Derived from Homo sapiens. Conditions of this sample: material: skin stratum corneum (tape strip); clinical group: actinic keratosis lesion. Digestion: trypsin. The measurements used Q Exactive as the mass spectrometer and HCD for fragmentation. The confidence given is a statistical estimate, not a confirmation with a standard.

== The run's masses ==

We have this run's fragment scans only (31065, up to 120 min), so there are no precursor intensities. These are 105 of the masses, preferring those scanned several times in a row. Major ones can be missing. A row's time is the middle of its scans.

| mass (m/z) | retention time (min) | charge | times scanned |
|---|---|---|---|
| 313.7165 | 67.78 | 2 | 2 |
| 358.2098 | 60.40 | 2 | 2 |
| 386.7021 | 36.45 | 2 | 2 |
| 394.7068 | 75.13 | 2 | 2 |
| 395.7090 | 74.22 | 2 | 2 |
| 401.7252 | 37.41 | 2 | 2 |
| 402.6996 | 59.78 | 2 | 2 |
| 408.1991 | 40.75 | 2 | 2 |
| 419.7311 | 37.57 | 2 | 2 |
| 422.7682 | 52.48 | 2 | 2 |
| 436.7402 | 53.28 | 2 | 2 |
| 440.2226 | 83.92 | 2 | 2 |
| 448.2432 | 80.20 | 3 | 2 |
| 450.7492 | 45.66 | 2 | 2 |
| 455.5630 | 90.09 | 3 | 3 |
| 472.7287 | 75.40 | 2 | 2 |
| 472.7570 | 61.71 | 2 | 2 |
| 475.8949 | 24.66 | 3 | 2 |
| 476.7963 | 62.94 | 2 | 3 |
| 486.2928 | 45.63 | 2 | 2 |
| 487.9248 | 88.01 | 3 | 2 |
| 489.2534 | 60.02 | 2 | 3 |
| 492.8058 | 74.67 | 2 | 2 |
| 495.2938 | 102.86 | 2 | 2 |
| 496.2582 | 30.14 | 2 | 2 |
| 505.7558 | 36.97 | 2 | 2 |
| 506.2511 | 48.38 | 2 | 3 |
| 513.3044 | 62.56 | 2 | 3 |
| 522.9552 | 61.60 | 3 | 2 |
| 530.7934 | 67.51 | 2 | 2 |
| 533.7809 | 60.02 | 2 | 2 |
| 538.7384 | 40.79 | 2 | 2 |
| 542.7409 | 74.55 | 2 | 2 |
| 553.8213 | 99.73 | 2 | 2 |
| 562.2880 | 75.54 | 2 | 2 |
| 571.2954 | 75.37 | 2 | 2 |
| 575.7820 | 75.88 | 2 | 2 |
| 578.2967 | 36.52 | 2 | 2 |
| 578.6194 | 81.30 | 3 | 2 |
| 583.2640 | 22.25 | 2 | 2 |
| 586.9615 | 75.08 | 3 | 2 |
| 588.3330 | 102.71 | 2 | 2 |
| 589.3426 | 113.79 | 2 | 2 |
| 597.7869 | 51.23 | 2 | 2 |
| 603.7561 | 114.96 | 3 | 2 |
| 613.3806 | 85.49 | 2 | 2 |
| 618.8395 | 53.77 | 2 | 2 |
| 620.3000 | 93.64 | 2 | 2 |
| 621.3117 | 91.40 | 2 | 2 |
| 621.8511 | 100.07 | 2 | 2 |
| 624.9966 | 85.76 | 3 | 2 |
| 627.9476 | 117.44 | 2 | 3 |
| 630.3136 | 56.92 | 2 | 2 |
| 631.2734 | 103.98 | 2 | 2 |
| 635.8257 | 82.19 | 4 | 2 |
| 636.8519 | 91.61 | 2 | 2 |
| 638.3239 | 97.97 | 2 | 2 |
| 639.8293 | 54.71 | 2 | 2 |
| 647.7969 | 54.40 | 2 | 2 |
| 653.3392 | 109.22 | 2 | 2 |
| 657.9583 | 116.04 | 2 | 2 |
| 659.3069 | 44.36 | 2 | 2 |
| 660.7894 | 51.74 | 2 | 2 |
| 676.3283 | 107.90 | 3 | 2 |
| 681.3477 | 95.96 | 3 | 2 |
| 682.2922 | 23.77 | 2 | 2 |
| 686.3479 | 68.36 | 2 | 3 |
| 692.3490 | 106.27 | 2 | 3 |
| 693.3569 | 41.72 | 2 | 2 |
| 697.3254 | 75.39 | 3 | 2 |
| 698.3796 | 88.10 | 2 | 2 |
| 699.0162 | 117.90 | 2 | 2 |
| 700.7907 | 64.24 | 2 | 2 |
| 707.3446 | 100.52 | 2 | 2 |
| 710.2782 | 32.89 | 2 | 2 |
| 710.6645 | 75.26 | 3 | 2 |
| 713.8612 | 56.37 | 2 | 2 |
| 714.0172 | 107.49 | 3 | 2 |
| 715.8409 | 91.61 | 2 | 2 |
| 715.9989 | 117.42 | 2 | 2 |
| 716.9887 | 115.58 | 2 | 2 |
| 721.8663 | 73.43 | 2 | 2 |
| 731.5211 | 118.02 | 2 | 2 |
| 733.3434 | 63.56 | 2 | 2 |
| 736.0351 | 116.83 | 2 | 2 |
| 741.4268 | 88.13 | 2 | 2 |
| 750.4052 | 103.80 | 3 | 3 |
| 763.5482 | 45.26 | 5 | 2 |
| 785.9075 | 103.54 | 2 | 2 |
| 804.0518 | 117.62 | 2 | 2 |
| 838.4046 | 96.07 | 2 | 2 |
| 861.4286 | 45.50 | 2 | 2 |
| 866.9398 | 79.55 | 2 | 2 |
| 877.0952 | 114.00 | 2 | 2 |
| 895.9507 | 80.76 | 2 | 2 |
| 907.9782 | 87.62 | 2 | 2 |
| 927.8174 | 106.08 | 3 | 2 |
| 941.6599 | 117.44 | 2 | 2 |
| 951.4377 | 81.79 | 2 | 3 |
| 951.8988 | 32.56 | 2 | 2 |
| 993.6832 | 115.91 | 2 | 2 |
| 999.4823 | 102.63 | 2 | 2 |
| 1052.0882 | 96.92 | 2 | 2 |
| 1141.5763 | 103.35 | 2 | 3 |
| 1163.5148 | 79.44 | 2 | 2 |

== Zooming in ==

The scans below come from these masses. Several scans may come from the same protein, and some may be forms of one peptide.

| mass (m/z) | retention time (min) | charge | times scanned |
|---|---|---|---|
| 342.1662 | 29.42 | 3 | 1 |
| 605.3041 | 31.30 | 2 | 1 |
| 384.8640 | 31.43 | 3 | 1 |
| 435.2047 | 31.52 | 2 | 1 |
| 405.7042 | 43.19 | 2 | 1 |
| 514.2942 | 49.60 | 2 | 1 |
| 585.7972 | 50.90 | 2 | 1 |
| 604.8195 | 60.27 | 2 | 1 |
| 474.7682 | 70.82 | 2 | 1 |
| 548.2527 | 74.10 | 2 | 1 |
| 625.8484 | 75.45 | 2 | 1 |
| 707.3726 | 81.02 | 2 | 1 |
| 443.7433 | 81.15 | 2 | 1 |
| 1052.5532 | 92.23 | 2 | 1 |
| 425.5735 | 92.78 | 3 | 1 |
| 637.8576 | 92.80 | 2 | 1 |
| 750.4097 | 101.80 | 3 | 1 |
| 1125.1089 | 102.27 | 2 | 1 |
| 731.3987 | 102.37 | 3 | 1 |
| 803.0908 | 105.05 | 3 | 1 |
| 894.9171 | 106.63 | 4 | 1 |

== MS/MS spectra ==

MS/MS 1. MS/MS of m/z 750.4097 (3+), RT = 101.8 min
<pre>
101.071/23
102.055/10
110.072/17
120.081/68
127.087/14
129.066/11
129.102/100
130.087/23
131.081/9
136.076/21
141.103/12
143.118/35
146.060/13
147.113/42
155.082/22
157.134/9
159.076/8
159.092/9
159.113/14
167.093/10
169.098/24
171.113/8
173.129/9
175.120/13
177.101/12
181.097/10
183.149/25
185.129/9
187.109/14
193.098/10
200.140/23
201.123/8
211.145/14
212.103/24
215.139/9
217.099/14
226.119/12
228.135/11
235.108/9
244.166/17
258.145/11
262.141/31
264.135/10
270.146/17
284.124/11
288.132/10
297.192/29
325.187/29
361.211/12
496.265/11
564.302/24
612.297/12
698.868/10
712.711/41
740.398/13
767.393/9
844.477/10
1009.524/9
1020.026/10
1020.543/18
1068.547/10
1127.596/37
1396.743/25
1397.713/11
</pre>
Fragment ions: [(147.113, "y1 +K"), (262.141, "y2 +D"), (361.211, "y3 +V"), (844.477, "y7"), (1127.596, "y9 +PE(cam)"), (564.302, "y9²⁺"), (1396.743, "y12 +PAT"), (698.868, "y12²⁺"), (1020.026, "y19²⁺"), (1068.547, "y20²⁺ +P"), (712.711, "y20³⁺"), (211.145, "b2 +IP"), (325.187, "b4 +GG"), (129.102, "y1-H2O"), (130.087, "y1-NH3"), (183.149, "a2"), (297.192, "a4"), (212.103, "int(PGG)"), (228.135, "int(GGL)"), (258.145, "int(GLS)"), (270.146, "int(PAT)"), (767.393, "int(PE(cam)IQEI)"), (101.071, "immonium Q"), (102.055, "immonium E")]
ID: IPGGLSEAKPATPE(cam)IQEIVDK
Match probability: 0.35
Protein: Cystatin-A (CSTA, P01040), if the peptide is right

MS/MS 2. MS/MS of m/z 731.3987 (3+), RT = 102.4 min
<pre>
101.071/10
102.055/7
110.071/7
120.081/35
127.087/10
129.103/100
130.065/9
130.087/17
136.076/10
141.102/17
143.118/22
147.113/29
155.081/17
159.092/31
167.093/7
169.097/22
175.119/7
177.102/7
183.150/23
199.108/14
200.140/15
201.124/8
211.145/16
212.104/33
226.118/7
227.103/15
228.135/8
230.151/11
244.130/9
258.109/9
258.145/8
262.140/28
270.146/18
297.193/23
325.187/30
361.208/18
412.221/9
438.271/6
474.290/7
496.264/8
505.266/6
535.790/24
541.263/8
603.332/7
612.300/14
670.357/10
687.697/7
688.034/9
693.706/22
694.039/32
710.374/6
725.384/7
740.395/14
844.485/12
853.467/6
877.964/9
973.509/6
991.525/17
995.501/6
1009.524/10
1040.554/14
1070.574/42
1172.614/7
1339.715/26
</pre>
Fragment ions: [(147.113, "y1 +K"), (262.140, "y2 +D"), (361.208, "y3 +V"), (474.290, "y4 +I"), (603.332, "y5 +E"), (844.485, "y7 +IQ"), (973.509, "y8 +E"), (1070.574, "y9 +P"), (535.790, "y9²⁺"), (1339.715, "y12 +PAT"), (670.357, "y12²⁺"), (877.964, "y16²⁺"), (991.525, "y19²⁺ +GGL"), (693.706, "y20³⁺ +P"), (211.145, "b2 +IP"), (325.187, "b4 +GG"), (438.271, "b5 +L"), (725.384, "b8 +SEA"), (853.467, "b9 +K"), (129.103, "y1-H2O"), (130.087, "y1-NH3"), (244.130, "y2-H2O"), (183.150, "a2"), (297.193, "a4"), (212.104, "int(PGG)"), (228.135, "int(GGL)"), (258.145, "int(GLS)"), (270.146, "int(PAT)"), (412.221, "int(PGGLS)"), (541.263, "int(PGGLSE)"), (710.374, "int(PEIQEI)"), (101.071, "immonium Q"), (102.055, "immonium E"), (694.039, "y20³⁺ M+1")]
ID: IPGGLSEAKPATPEIQEIVDK
Match probability: 0.99
Protein: Cystatin-A (CSTA, P01040)

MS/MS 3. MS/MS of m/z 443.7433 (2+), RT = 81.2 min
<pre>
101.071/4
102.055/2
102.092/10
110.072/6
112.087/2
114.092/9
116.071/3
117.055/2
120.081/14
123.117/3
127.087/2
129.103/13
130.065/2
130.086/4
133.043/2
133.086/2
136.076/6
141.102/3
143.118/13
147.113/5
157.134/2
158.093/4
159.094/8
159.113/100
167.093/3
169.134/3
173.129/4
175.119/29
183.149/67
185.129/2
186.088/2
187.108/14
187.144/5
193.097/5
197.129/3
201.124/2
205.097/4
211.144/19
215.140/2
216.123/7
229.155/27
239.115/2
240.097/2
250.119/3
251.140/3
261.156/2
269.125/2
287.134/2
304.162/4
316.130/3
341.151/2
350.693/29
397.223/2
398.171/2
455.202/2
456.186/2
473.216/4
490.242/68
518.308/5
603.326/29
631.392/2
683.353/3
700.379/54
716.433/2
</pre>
Fragment ions: [(175.119, "y1 +R"), (304.162, "y2 +E"), (490.242, "y3 +W"), (603.326, "y4 +I"), (700.379, "y5 +P"), (350.693, "y5²⁺"), (187.108, "b2 +SV"), (158.093, "y1-NH3"), (287.134, "y2-NH3"), (473.216, "y3-NH3"), (683.353, "y5-NH3"), (159.113, "a2"), (169.134, "int(VP-CO)"), (183.149, "int(PI-CO)"), (197.129, "int(VP)"), (211.144, "int(PI)"), (316.130, "int(WE)"), (397.223, "int(PIW)"), (102.055, "immonium E"), (112.087, "immonium R-NH3"), (159.094, "immonium W")]
ID: SVPIWER
Match probability: 0.90
Protein: Sulfotransferase 2B1 (SULT2B1, O00204) (or a close relative)

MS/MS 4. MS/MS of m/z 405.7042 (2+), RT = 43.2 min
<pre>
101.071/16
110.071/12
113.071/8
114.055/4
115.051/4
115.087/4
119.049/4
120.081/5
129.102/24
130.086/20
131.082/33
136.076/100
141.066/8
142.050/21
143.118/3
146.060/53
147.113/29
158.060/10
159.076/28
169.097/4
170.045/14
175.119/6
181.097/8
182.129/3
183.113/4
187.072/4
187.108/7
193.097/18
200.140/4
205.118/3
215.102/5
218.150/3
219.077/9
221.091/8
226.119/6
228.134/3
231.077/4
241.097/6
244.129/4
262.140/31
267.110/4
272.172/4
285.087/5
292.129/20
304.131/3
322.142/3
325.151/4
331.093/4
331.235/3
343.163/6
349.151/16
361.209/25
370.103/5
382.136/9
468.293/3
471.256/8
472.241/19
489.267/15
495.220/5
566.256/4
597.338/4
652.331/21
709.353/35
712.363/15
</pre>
Fragment ions: [(147.113, "y1 +K"), (262.140, "y2 +D"), (361.209, "y3 +V"), (489.267, "y4 +Q"), (652.331, "y5 +Y"), (709.353, "y6 +G"), (159.076, "b2 +TG"), (322.142, "b3 +Y"), (129.102, "y1-H2O"), (130.086, "y1-NH3"), (244.129, "y2-H2O"), (471.256, "y4-H2O"), (472.241, "y4-NH3"), (141.066, "b2-H2O"), (304.131, "b3-H2O"), (131.082, "a2"), (187.108, "int(VD-CO)"), (193.097, "int(GY-CO)"), (200.140, "int(QV-CO)"), (215.102, "int(VD)"), (221.091, "int(GY)"), (228.134, "int(QV)"), (292.129, "int(YQ)"), (343.163, "int(QVD)"), (349.151, "int(GYQ)"), (101.071, "immonium Q"), (136.076, "immonium Y")]
ID: TGYQVDK
Match probability: 0.99
Protein: Cystatin-A (CSTA, P01040)

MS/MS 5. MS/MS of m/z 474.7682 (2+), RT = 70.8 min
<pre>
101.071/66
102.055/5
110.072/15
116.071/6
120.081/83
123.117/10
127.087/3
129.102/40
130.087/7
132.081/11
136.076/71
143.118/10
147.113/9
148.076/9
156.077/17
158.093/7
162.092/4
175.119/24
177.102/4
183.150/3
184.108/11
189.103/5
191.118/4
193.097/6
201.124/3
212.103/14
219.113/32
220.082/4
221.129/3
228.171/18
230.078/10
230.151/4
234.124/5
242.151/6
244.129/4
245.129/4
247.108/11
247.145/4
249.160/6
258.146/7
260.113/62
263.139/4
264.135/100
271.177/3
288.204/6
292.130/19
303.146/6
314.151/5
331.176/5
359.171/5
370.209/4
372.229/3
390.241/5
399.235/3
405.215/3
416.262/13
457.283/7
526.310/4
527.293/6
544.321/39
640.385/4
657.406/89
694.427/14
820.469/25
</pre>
Fragment ions: [(175.119, "y1 +R"), (288.204, "y2 +L"), (416.262, "y3 +Q"), (544.321, "y4 +Q"), (657.406, "y5 +L"), (820.469, "y6 +Y"), (292.130, "b2 +(cam)-AY"), (405.215, "b3 +L"), (158.093, "y1-NH3"), (271.177, "y2-NH3"), (399.235, "y3-NH3"), (526.310, "y4-H2O"), (527.293, "y4-NH3"), (640.385, "y5-NH3"), (101.071, "a1"), (264.135, "a2"), (242.151, "int(LQ)"), (370.209, "int(LQQ)"), (136.076, "immonium Y")]
ID: (cam)-AYLQQLR
Match probability: 0.85
Protein: Actin-related protein 2/3 complex subunit 3 (ARPC3, O15145)

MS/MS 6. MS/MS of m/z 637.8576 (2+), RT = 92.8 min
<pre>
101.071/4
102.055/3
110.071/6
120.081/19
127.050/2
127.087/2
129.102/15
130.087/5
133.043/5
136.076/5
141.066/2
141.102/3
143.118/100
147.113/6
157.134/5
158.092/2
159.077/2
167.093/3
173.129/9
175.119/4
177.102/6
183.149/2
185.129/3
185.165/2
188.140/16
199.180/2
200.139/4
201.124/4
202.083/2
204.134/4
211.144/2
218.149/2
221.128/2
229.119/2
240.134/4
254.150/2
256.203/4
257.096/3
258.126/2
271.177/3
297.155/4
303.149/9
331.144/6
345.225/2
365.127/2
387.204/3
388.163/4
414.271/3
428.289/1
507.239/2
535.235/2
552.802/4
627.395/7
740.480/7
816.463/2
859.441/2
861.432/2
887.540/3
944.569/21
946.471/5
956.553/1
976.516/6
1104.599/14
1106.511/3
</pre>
Fragment ions: [(147.113, "y1 +K"), (204.134, "y2 +G"), (414.271, "y4 +PL"), (627.395, "y6 +GR"), (740.480, "y7 +L"), (887.540, "y8 +F"), (944.569, "y9 +G"), (1104.599, "y10 +C(cam)"), (552.802, "y10²⁺"), (331.144, "b2 +(cam)-IC(cam)"), (388.163, "b3 +G"), (535.235, "b4 +F"), (861.432, "b7 +LGR"), (129.102, "y1-H2O"), (130.087, "y1-NH3"), (143.118, "a1"), (303.149, "a2"), (507.239, "a4"), (183.149, "int(PL-CO)"), (211.144, "int(PL)"), (365.127, "int(C(cam)GF)"), (120.081, "immonium F"), (133.043, "immonium C(cam)")]
ID: (cam)-IC(cam)GFLGRPLGK
Match probability: 0.85
Protein: Sulfotransferase 2B1 (SULT2B1, O00204)

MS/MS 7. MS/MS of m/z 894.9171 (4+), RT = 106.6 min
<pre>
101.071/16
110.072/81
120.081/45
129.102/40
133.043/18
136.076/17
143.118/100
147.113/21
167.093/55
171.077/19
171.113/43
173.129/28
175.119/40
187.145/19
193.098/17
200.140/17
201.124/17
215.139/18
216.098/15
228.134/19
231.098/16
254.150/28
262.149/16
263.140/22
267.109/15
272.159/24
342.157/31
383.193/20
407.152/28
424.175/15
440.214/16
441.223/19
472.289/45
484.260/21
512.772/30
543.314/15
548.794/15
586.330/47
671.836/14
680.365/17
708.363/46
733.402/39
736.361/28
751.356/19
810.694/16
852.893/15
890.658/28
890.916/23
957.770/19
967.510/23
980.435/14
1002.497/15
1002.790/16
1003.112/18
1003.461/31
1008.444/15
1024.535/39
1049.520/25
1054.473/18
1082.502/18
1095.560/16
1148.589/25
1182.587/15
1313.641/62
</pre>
Fragment ions: [(175.119, "y1 +R"), (262.149, "y2 +S"), (472.289, "y4 +PL"), (586.330, "y5 +N"), (733.402, "y6 +F"), (967.510, "y8 +PH"), (484.260, "y8²⁺"), (1024.535, "y9 +G"), (512.772, "y9²⁺"), (1095.560, "y10 +A"), (1182.587, "y11 +S"), (1002.790, "y27³⁺"), (171.113, "b2 +GL"), (272.159, "b3 +T"), (708.363, "b7"), (383.193, "b8²⁺ +G"), (1049.520, "b10 +FH"), (1148.589, "b11 +V"), (671.836, "b12²⁺ +H(cam)"), (736.361, "b13²⁺ +E"), (1003.461, "b18²⁺"), (228.134, "y4-NH3²⁺"), (254.150, "b3-H2O"), (440.214, "b5-H2O"), (143.118, "a2"), (890.658, "prec-NH3⁴⁺"), (173.129, "int(LS-CO)"), (187.145, "int(LT-CO)"), (201.124, "int(LS)"), (215.139, "int(LT)"), (216.098, "int(NT)"), (231.098, "int(TE)"), (342.157, "int(HGF)"), (441.223, "int(GFHV)"), (110.072, "immonium H"), (120.081, "immonium F"), (133.043, "immonium C(cam)"), (890.916, "prec-NH3⁴⁺ M+1")]
ID: GLTEGLHGFHVH(cam)EFGDNTAGC(cam)TSAGPHFNPLSR
Match probability: 0.75
Protein: Superoxide dismutase [Cu-Zn] (SOD1, P00441), if the peptide is right

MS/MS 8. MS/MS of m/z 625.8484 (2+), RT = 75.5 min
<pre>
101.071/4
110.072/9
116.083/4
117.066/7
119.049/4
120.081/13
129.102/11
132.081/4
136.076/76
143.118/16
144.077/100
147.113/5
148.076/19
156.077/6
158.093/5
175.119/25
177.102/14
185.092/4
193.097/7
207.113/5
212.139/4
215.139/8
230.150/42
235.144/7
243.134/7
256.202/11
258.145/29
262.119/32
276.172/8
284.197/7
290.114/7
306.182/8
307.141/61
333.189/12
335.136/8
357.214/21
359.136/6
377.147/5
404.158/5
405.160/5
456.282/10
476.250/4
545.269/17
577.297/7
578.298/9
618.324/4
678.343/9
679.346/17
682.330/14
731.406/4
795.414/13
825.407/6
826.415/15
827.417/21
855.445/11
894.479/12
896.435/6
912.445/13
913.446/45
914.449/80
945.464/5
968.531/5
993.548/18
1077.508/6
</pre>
Fragment ions: [(175.119, "y1 +R"), (333.189, "y3 +TG"), (545.269, "y5 +PD"), (682.330, "y6 +H"), (795.414, "y7 +I"), (894.479, "y8 +V"), (993.548, "y9 +V"), (258.145, "b2 +(cam)-SI"), (357.214, "b3 +V"), (456.282, "b4 +V"), (158.093, "y1-NH3"), (117.066, "a1"), (230.150, "a2"), (110.072, "immonium H")]
ID: (cam)-SIVVIHPDTGR
Match probability: 0.65
Protein: Periplakin (PPL, O60437), if the peptide is right

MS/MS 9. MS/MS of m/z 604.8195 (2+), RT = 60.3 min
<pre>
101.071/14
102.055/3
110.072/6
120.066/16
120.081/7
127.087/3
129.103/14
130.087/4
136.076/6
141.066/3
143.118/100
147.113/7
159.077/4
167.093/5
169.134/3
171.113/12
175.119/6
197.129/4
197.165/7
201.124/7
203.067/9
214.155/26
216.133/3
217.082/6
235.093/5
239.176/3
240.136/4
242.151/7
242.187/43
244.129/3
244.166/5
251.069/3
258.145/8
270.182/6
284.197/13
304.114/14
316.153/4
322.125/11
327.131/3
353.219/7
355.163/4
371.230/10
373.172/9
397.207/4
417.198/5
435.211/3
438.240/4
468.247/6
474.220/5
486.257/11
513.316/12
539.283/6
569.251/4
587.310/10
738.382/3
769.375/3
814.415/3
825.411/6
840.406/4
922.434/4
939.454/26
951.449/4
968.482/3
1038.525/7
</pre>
Fragment ions: [(147.113, "y1 +K"), (438.240, "y4 +GSF"), (539.283, "y5 +T"), (738.382, "y7 +AQ"), (825.411, "y8 +S"), (939.454, "y9 +N"), (1038.525, "y10 +V"), (171.113, "b1 +(cam)-I"), (270.182, "b2 +V"), (129.103, "y1-H2O"), (130.087, "y1-NH3"), (922.434, "y9-NH3"), (143.118, "a1"), (242.187, "a2"), (141.066, "int(SA-H2O)"), (159.077, "int(SA)"), (101.071, "immonium Q"), (120.081, "immonium F")]
ID: (cam)-IVNSAQTGSFK
Match probability: 0.85
Protein: ATP synthase F(0) complex subunit g, mitochondrial (ATP5MG, O75964)

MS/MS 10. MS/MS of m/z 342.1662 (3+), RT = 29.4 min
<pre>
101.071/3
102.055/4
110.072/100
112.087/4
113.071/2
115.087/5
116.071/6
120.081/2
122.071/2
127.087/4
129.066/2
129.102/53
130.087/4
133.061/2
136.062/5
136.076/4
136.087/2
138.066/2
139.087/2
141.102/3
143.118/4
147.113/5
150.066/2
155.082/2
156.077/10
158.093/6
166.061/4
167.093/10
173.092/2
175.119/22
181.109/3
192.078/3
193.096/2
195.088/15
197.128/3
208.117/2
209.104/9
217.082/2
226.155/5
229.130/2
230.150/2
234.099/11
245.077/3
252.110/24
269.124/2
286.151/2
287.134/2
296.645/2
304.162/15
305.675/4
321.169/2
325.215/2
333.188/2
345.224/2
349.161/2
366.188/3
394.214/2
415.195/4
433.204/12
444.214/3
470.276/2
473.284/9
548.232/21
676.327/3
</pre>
Fragment ions: [(175.119, "y1 +R"), (304.162, "y2 +E"), (433.204, "y3 +E"), (548.232, "y4 +D"), (676.327, "y5 +K"), (444.214, "y8²⁺ +GGP"), (195.088, "b2 +HG"), (252.110, "b3 +G"), (349.161, "b4 +P"), (296.645, "b6²⁺ +KD"), (158.093, "y1-NH3"), (286.151, "y2-H2O"), (287.134, "y2-NH3"), (415.195, "y3-H2O"), (234.099, "b3-H2O"), (167.093, "a2"), (321.169, "a4"), (127.087, "int(GP-CO)"), (155.082, "int(GP)"), (217.082, "int(DE-CO)"), (226.155, "int(PK)"), (245.077, "int(DE)"), (102.055, "immonium E"), (110.072, "immonium H"), (112.087, "immonium R-NH3")]
ID: HGGPKDEER
Match probability: 0.99
Protein: Superoxide dismutase [Cu-Zn] (SOD1, P00441)

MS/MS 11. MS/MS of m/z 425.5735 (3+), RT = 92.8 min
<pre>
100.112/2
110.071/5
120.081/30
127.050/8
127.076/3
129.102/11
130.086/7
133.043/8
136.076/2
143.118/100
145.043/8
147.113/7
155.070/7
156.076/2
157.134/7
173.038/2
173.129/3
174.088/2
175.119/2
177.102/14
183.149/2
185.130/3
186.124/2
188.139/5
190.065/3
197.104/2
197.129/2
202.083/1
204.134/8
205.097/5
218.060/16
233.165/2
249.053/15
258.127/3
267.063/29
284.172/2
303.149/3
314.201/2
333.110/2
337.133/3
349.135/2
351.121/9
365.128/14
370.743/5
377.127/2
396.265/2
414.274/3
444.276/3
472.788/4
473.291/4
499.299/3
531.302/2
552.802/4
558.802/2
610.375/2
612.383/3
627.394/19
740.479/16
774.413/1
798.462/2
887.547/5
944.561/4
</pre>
Same neutral mass as scan 6, at another charge and at about the same time. Shared peaks include that scan's y1, y2, y4, y6, y7, y8, y9 and y10²⁺.
Fragment ions: [(147.113, "y1 +K"), (204.134, "y2 +G"), (414.274, "y4 +PL"), (627.394, "y6 +GR"), (314.201, "y6²⁺"), (740.479, "y7 +L"), (370.743, "y7²⁺"), (887.547, "y8 +F"), (444.276, "y8²⁺"), (944.561, "y9 +G"), (472.788, "y9²⁺"), (552.802, "y10²⁺ +C(cam)"), (129.102, "y1-H2O"), (130.086, "y1-NH3"), (186.124, "y2-H2O"), (143.118, "a1"), (303.149, "a2"), (177.102, "int(GF-CO)"), (190.065, "int(C(cam)G-CO)"), (205.097, "int(GF)"), (218.060, "int(C(cam)G)"), (365.128, "int(C(cam)GF)"), (120.081, "immonium F"), (133.043, "immonium C(cam)"), (473.291, "y9²⁺ M+1")]
ID: (cam)-IC(cam)GFLGRPLGK
Match probability: 0.90
Protein: Sulfotransferase 2B1 (SULT2B1, O00204)

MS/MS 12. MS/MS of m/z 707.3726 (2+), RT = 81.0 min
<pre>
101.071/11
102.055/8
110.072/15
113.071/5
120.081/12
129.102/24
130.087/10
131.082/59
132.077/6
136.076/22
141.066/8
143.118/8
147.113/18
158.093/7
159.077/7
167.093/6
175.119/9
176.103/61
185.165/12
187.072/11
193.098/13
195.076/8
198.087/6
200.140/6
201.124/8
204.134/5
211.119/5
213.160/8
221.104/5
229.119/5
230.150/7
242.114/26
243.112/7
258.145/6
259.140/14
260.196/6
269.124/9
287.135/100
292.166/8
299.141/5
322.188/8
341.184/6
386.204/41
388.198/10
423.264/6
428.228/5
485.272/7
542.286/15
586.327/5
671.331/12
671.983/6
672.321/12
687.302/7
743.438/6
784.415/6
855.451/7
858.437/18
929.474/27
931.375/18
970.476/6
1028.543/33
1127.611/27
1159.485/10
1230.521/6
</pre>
Fragment ions: [(147.113, "y1 +K"), (260.196, "y2 +I"), (423.264, "y3 +Y"), (586.327, "y4 +Y"), (858.437, "y7 +GTN"), (929.474, "y8 +A"), (1028.543, "y9 +V"), (1127.611, "y10 +V"), (159.077, "b1 +(cam)-T"), (287.135, "b2 +Q"), (386.204, "b3 +V"), (485.272, "b4 +V"), (129.102, "y1-H2O"), (130.087, "y1-NH3"), (269.124, "b2-H2O"), (131.082, "a1"), (259.140, "a2"), (101.071, "immonium Q"), (136.076, "immonium Y")]
ID: (cam)-TQVVAGTNYYIK
Match probability: 0.90
Protein: Cystatin-A (CSTA, P01040)

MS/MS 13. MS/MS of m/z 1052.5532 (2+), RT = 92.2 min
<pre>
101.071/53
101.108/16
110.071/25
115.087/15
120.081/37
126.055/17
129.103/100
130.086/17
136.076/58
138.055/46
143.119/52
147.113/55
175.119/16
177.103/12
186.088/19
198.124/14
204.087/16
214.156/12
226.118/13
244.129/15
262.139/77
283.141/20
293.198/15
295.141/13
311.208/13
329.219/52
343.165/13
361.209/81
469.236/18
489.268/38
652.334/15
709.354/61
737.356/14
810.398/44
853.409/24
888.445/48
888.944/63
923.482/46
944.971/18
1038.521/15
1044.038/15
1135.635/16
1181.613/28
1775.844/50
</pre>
Relative to scan 4, the neutral mass is about 1293.70 Da heavier. Shared peaks include that scan's y1, y2, y3, y4, y5 and y6.
Fragment ions: [(147.113, "y1 +K"), (262.139, "y2 +D"), (361.209, "y3 +V"), (489.268, "y4 +Q"), (652.334, "y5 +Y"), (709.354, "y6 +G"), (810.398, "y7 +T"), (923.482, "y8 +L"), (1135.635, "y10 +LV"), (888.445, "y16²⁺"), (329.219, "b3 +KSL"), (1181.613, "b11"), (129.103, "y1-H2O"), (130.086, "y1-NH3"), (244.129, "y2-H2O"), (198.124, "b2-H2O"), (311.208, "b3-H2O"), (101.108, "a1"), (1044.038, "prec-NH3²⁺"), (186.088, "int(GQ)"), (283.141, "int(PGQ)"), (101.071, "immonium Q"), (136.076, "immonium Y"), (888.944, "y16²⁺ M+1")]
ID: KSLPGQNEDLVLTGYQVDK
Match probability: 0.99
Protein: Cystatin-A (CSTA, P01040)

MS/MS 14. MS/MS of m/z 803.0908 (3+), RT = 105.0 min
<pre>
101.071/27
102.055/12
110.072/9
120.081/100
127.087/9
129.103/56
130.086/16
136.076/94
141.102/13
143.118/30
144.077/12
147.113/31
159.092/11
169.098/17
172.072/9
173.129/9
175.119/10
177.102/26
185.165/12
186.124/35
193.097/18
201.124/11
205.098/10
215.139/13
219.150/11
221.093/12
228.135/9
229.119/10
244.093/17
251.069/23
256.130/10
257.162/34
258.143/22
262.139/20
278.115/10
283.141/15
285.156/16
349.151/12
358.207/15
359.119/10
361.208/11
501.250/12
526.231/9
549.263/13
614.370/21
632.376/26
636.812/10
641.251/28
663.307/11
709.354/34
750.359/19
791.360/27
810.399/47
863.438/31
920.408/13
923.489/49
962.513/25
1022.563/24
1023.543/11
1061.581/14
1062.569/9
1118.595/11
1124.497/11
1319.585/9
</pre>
Fragment ions: [(147.113, "y1 +K"), (262.139, "y2 +D"), (361.208, "y3 +V"), (709.354, "y6 +GYQ"), (810.399, "y7 +T"), (923.489, "y8 +L"), (1022.563, "y9 +V"), (632.376, "b5"), (636.812, "b11²⁺"), (130.086, "y1-NH3"), (1118.595, "y10-NH3"), (614.370, "b5-H2O"), (129.103, "a1"), (173.129, "int(SL-CO)"), (193.097, "int(GY-CO)"), (201.124, "int(SL)"), (215.139, "int(LT)"), (221.093, "int(GY)"), (228.135, "int(QV)"), (229.119, "int(DL)"), (244.093, "int(NE)"), (283.141, "int(PGQ)"), (349.151, "int(GYQ)"), (359.119, "int(NED)"), (641.251, "int(PGQNED)"), (101.071, "immonium Q"), (102.055, "immonium E"), (120.081, "immonium F"), (136.076, "immonium Y")]
ID: (cam)-VFKSLPGQNEDLVLTGYQVDK
Match probability: 0.35
Protein: Cystatin-A (CSTA, P01040), if the peptide is right

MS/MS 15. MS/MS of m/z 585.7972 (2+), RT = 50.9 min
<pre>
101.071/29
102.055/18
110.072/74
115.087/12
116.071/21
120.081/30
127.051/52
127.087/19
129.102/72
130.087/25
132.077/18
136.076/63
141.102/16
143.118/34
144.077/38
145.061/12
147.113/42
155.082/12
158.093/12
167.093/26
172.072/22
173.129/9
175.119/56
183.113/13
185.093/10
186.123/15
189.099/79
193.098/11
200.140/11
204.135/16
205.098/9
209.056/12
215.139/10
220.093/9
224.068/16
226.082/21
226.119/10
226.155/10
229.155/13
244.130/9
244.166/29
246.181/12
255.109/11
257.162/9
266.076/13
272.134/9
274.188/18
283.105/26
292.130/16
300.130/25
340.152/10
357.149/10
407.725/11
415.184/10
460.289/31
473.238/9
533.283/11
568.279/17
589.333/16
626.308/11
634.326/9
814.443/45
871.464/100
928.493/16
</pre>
Fragment ions: [(175.119, "y1 +R"), (274.188, "y2 +V"), (460.289, "y4 +SV"), (589.333, "y5 +E"), (814.443, "y7 +PQ"), (407.725, "y7²⁺"), (871.464, "y8 +G"), (172.072, "b1 +(cam)-N"), (300.130, "b2 +Q"), (357.149, "b3 +G"), (158.093, "y1-NH3"), (257.162, "y2-NH3"), (283.105, "b2-NH3"), (144.077, "a1"), (272.134, "a2"), (101.071, "immonium Q"), (102.055, "immonium E")]
ID: (cam)-NQGPQESVVR
Match probability: 0.85
Protein: Periplakin (PPL, O60437)

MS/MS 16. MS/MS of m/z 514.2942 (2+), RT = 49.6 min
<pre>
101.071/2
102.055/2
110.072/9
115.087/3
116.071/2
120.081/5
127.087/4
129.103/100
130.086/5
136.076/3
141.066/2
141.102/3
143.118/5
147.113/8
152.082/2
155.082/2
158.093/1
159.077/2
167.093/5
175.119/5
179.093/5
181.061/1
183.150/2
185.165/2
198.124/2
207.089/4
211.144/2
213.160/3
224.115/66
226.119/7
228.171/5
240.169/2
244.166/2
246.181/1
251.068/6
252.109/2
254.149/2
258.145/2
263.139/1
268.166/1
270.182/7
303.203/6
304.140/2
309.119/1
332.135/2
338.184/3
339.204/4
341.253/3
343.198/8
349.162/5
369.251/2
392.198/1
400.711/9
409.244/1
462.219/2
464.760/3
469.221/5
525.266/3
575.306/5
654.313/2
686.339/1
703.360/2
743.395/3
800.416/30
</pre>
Fragment ions: [(147.113, "y1 +K"), (462.219, "y3 +E(cam)E"), (575.306, "y4 +L"), (703.360, "y5 +Q"), (800.416, "y6 +P"), (400.711, "y6²⁺"), (464.760, "y7²⁺ +K"), (228.171, "b2 +VK"), (129.103, "y1-H2O"), (130.086, "y1-NH3"), (258.145, "y2-H2O"), (686.339, "y5-NH3"), (392.198, "y6-NH3²⁺"), (211.144, "b2-NH3"), (101.071, "immonium Q"), (102.055, "immonium E")]
ID: VKPQLE(cam)EK
Match probability: 0.70
Competing matches: VKPQLEE(cam)K, probability 0.05
The peaks do not settle the modification site.
Protein: Cystatin-A (CSTA, P01040), if the peptide is right

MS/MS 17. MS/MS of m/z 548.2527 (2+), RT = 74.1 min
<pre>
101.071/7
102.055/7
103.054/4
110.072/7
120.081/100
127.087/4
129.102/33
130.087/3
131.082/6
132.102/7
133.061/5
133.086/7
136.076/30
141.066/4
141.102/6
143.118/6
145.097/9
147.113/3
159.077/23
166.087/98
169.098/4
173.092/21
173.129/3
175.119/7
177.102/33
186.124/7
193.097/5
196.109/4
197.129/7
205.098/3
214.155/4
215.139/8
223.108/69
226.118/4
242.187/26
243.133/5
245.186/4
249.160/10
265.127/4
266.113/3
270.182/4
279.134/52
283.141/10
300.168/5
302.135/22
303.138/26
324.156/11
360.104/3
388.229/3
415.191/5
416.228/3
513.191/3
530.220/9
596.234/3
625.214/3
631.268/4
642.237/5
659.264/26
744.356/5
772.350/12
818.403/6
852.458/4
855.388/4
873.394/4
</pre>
Fragment ions: [(166.087, "y1 +F"), (223.108, "y2 +G"), (324.156, "y3 +T"), (300.168, "b2 +(cam)-NK"), (415.191, "b3 +D"), (530.220, "b4 +D"), (659.264, "b5 +E"), (772.350, "b6 +L"), (873.394, "b7 +T"), (205.098, "y2-H2O"), (283.141, "b2-NH3"), (513.191, "b4-NH3"), (642.237, "b5-NH3"), (855.388, "b7-H2O"), (631.268, "a5"), (744.356, "a6"), (131.082, "int(TG-CO)"), (141.066, "int(TG-H2O)"), (159.077, "int(TG)"), (197.129, "int(LT-H2O)"), (215.139, "int(LT)"), (243.133, "int(EL)"), (360.104, "int(DDE)"), (102.055, "immonium E"), (120.081, "immonium F")]
ID: (cam)-NKDDELTGF
Match probability: 0.70
Protein: Cystatin-A (CSTA, P01040), if the peptide is right

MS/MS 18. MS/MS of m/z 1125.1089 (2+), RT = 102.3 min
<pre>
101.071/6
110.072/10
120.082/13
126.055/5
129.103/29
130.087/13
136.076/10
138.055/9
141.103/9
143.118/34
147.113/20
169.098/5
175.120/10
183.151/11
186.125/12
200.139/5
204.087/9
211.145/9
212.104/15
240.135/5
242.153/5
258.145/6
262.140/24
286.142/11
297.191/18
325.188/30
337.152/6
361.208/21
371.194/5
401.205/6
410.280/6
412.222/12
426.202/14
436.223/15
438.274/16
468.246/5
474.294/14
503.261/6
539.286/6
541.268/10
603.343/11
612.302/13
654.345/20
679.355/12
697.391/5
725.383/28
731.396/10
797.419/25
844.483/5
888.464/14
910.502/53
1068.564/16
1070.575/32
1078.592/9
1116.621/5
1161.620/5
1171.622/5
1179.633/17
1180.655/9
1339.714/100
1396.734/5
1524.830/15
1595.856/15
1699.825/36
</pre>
Against scan 2, the neutral mass is about 57.03 Da heavier. The peaks in common include that scan's y1, y2, y3, y4, y5, y7, y9 and y12. Shifted by that mass: that scan's b9 to 910.502.
Fragment ions: [(147.113, "y1 +K"), (262.140, "y2 +D"), (361.208, "y3 +V"), (474.294, "y4 +I"), (603.343, "y5 +E"), (731.396, "y6 +Q"), (844.483, "y7 +I"), (1070.575, "y9 +PE"), (1171.622, "y10 +T"), (1339.714, "y12 +PA"), (1524.830, "y13 +K(cam)"), (1595.856, "y14 +A"), (1068.564, "y20²⁺"), (211.145, "b2 +IP"), (325.188, "b4 +GG"), (438.274, "b5 +L"), (654.345, "b7 +SE"), (725.383, "b8 +A"), (910.502, "b9 +K(cam)"), (1078.592, "b11 +PA"), (1179.633, "b12 +T"), (888.464, "b17²⁺"), (129.103, "y1-H2O"), (130.087, "y1-NH3"), (1161.620, "b12-H2O"), (183.151, "a2"), (297.191, "a4"), (410.280, "a5"), (697.391, "a8"), (141.103, "int(PA-CO)"), (169.098, "int(PA)"), (212.104, "int(PGG)"), (240.135, "int(GLS-H2O)"), (242.153, "int(IQ)"), (258.145, "int(GLS)"), (371.194, "int(EIQ)"), (401.205, "int(LSEA)"), (412.222, "int(PGGLS)"), (468.246, "int(PEIQ)"), (101.071, "immonium Q")]
ID: IPGGLSEAK(cam)PATPEIQEIVDK
Match probability: 0.90
Protein: Cystatin-A (CSTA, P01040)

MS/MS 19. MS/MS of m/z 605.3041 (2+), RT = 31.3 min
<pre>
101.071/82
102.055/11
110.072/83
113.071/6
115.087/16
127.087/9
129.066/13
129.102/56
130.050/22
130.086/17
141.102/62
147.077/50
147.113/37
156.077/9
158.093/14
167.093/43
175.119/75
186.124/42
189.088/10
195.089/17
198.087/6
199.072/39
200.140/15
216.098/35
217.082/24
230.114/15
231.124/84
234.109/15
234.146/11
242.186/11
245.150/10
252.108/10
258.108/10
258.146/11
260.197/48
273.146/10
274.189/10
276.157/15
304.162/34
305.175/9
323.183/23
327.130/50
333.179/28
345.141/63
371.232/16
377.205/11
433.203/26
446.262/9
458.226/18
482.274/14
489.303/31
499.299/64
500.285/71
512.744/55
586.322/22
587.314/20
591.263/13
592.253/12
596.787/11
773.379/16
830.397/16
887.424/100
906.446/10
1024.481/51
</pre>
Relative to scan 10, the neutral mass is about 185.12 Da heavier. Shared peaks include scan 10's y1, y2 and y3.
Fragment ions: [(175.119, "y1 +R"), (304.162, "y2 +E"), (433.203, "y3 +E"), (773.379, "y6 +PKD"), (830.397, "y7 +G"), (887.424, "y8 +G"), (1024.481, "y9 +H"), (512.744, "y9²⁺"), (186.124, "b1 +(cam)-K"), (323.183, "b2 +H"), (906.446, "b8"), (158.093, "y1-NH3"), (305.175, "b2-H2O"), (596.787, "prec-NH3²⁺"), (252.108, "int(HGG)"), (102.055, "immonium E"), (110.072, "immonium H")]
ID: (cam)-KHGGPKDEER
Match probability: 0.80
Competing matches: K(cam)HGGPKDEER, probability 0.10
The peaks do not settle the modification site.
Protein: Superoxide dismutase [Cu-Zn] (SOD1, P00441)

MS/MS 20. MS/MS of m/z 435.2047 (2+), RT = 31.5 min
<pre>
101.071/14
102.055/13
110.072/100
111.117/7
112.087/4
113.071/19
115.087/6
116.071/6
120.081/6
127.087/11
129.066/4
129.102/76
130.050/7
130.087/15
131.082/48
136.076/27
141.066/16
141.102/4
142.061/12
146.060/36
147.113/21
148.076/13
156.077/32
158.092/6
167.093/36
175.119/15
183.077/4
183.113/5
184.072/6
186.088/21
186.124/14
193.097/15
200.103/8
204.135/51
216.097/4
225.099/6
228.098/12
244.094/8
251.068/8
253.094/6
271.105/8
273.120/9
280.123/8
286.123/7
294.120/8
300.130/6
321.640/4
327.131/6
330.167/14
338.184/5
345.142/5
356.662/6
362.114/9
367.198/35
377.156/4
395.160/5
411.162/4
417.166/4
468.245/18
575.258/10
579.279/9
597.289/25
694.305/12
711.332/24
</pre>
Fragment ions: [(147.113, "y1 +K"), (204.135, "y2 +G"), (367.198, "y3 +Y"), (468.245, "y4 +T"), (597.289, "y5 +E"), (711.332, "y6 +N"), (273.120, "b2 +(cam)-TN"), (129.102, "y1-H2O"), (130.087, "y1-NH3"), (186.124, "y2-H2O"), (579.279, "y5-H2O"), (694.305, "y6-NH3"), (131.082, "a1"), (327.131, "int(NET-H2O)"), (345.142, "int(NET)"), (102.055, "immonium E"), (136.076, "immonium Y")]
ID: (cam)-TNETYGK
Match probability: 0.90
Protein: Cystatin-A (CSTA, P01040)

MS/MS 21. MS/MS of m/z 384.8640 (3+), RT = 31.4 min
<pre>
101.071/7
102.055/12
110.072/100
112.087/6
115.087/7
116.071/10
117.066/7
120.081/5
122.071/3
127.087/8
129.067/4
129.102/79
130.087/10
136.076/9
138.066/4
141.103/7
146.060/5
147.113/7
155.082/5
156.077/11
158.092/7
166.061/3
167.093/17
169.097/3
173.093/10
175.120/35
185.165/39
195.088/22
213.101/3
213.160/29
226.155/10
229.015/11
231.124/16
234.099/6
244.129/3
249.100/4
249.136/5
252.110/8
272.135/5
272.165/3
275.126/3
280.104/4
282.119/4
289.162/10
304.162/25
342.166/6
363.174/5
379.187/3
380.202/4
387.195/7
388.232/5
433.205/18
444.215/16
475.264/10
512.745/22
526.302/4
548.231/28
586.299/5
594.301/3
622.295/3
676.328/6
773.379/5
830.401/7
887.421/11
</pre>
Compared with scan 10, this peptide measures about 128.09 Da heavier. Shared peaks include scan 10's y1, y2, y3, y4, y5 and y8²⁺. Shifted by that mass: that scan's b3 to 380.202 (b4 here).
Fragment ions: [(175.120, "y1 +R"), (304.162, "y2 +E"), (433.205, "y3 +E"), (548.231, "y4 +D"), (676.328, "y5 +K"), (773.379, "y6 +P"), (387.195, "y6²⁺"), (830.401, "y7 +G"), (887.421, "y8 +G"), (444.215, "y8²⁺"), (512.745, "y9²⁺ +H"), (342.166, "y9³⁺"), (380.202, "b4"), (158.092, "y1-NH3"), (249.136, "b2-NH3"), (363.174, "b4-NH3"), (379.187, "prec-NH3³⁺"), (127.087, "int(GP-CO)"), (155.082, "int(GP)"), (167.093, "int(HG-CO)"), (195.088, "int(HG)"), (226.155, "int(PK)"), (244.129, "int(KD)"), (252.110, "int(HGG)"), (102.055, "immonium E"), (110.072, "immonium H"), (112.087, "immonium R-NH3")]
ID: KHGGPKDEER
Match probability: 0.99
Protein: Superoxide dismutase [Cu-Zn] (SOD1, P00441)

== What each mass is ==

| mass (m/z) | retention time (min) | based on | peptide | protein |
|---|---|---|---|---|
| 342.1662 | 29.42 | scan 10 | HGGPKDEER | SOD1 |
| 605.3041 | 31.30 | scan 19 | (cam)-KHGGPKDEER (site uncertain) | SOD1 |
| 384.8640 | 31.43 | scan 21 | KHGGPKDEER | SOD1 |
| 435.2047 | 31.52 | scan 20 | (cam)-TNETYGK | CSTA |
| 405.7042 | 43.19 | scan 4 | TGYQVDK | CSTA |
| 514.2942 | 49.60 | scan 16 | VKPQLE(cam)EK (uncertain) | CSTA, if the peptide is right |
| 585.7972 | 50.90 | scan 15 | (cam)-NQGPQESVVR | PPL |
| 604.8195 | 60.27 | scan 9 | (cam)-IVNSAQTGSFK | ATP5MG |
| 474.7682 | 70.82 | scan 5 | (cam)-AYLQQLR | ARPC3 |
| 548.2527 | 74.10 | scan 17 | (cam)-NKDDELTGF (uncertain) | CSTA, if the peptide is right |
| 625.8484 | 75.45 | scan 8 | (cam)-SIVVIHPDTGR (uncertain) | PPL, if the peptide is right |
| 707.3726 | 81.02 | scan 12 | (cam)-TQVVAGTNYYIK | CSTA |
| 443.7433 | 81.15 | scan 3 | SVPIWER | SULT2B1 (or a close relative) |
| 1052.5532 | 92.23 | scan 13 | KSLPGQNEDLVLTGYQVDK | CSTA |
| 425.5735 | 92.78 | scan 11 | (cam)-IC(cam)GFLGRPLGK | SULT2B1 |
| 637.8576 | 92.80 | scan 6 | (cam)-IC(cam)GFLGRPLGK | SULT2B1 |
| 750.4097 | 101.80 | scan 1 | IPGGLSEAKPATPE(cam)IQEIVDK (only a guess) | CSTA, if the peptide is right |
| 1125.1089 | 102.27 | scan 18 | IPGGLSEAK(cam)PATPEIQEIVDK | CSTA |
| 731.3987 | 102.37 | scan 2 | IPGGLSEAKPATPEIQEIVDK | CSTA |
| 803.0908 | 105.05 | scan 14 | (cam)-VFKSLPGQNEDLVLTGYQVDK (only a guess) | CSTA, if the peptide is right |
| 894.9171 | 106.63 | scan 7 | GLTEGLHGFHVH(cam)EFGDNTAGC(cam)TSAGPHFNPLSR (uncertain) | SOD1, if the peptide is right |

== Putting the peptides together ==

- Scans 2, 4, 12, 13, 18 and 20: 5 peptides of Cystatin-A (CSTA, P01040). These scans cover residues 2-22, 31-37, 45-56 and 71-89 of its 98 residues. Scans 1, 14, 16 and 17 may belong here too.
- Scans 3, 6 and 11: 2 peptides of Sulfotransferase 2B1 (SULT2B1, O00204). These scans cover residues 94-100 and 224-234 of its 365 residues. 1 of the peptides could also come from a close relative.
- Scans 10, 19 and 21: 2 peptides of Superoxide dismutase [Cu-Zn] (SOD1, P00441). These scans cover residues 71-80 of its 154 residues. Scan 7 may belong here too.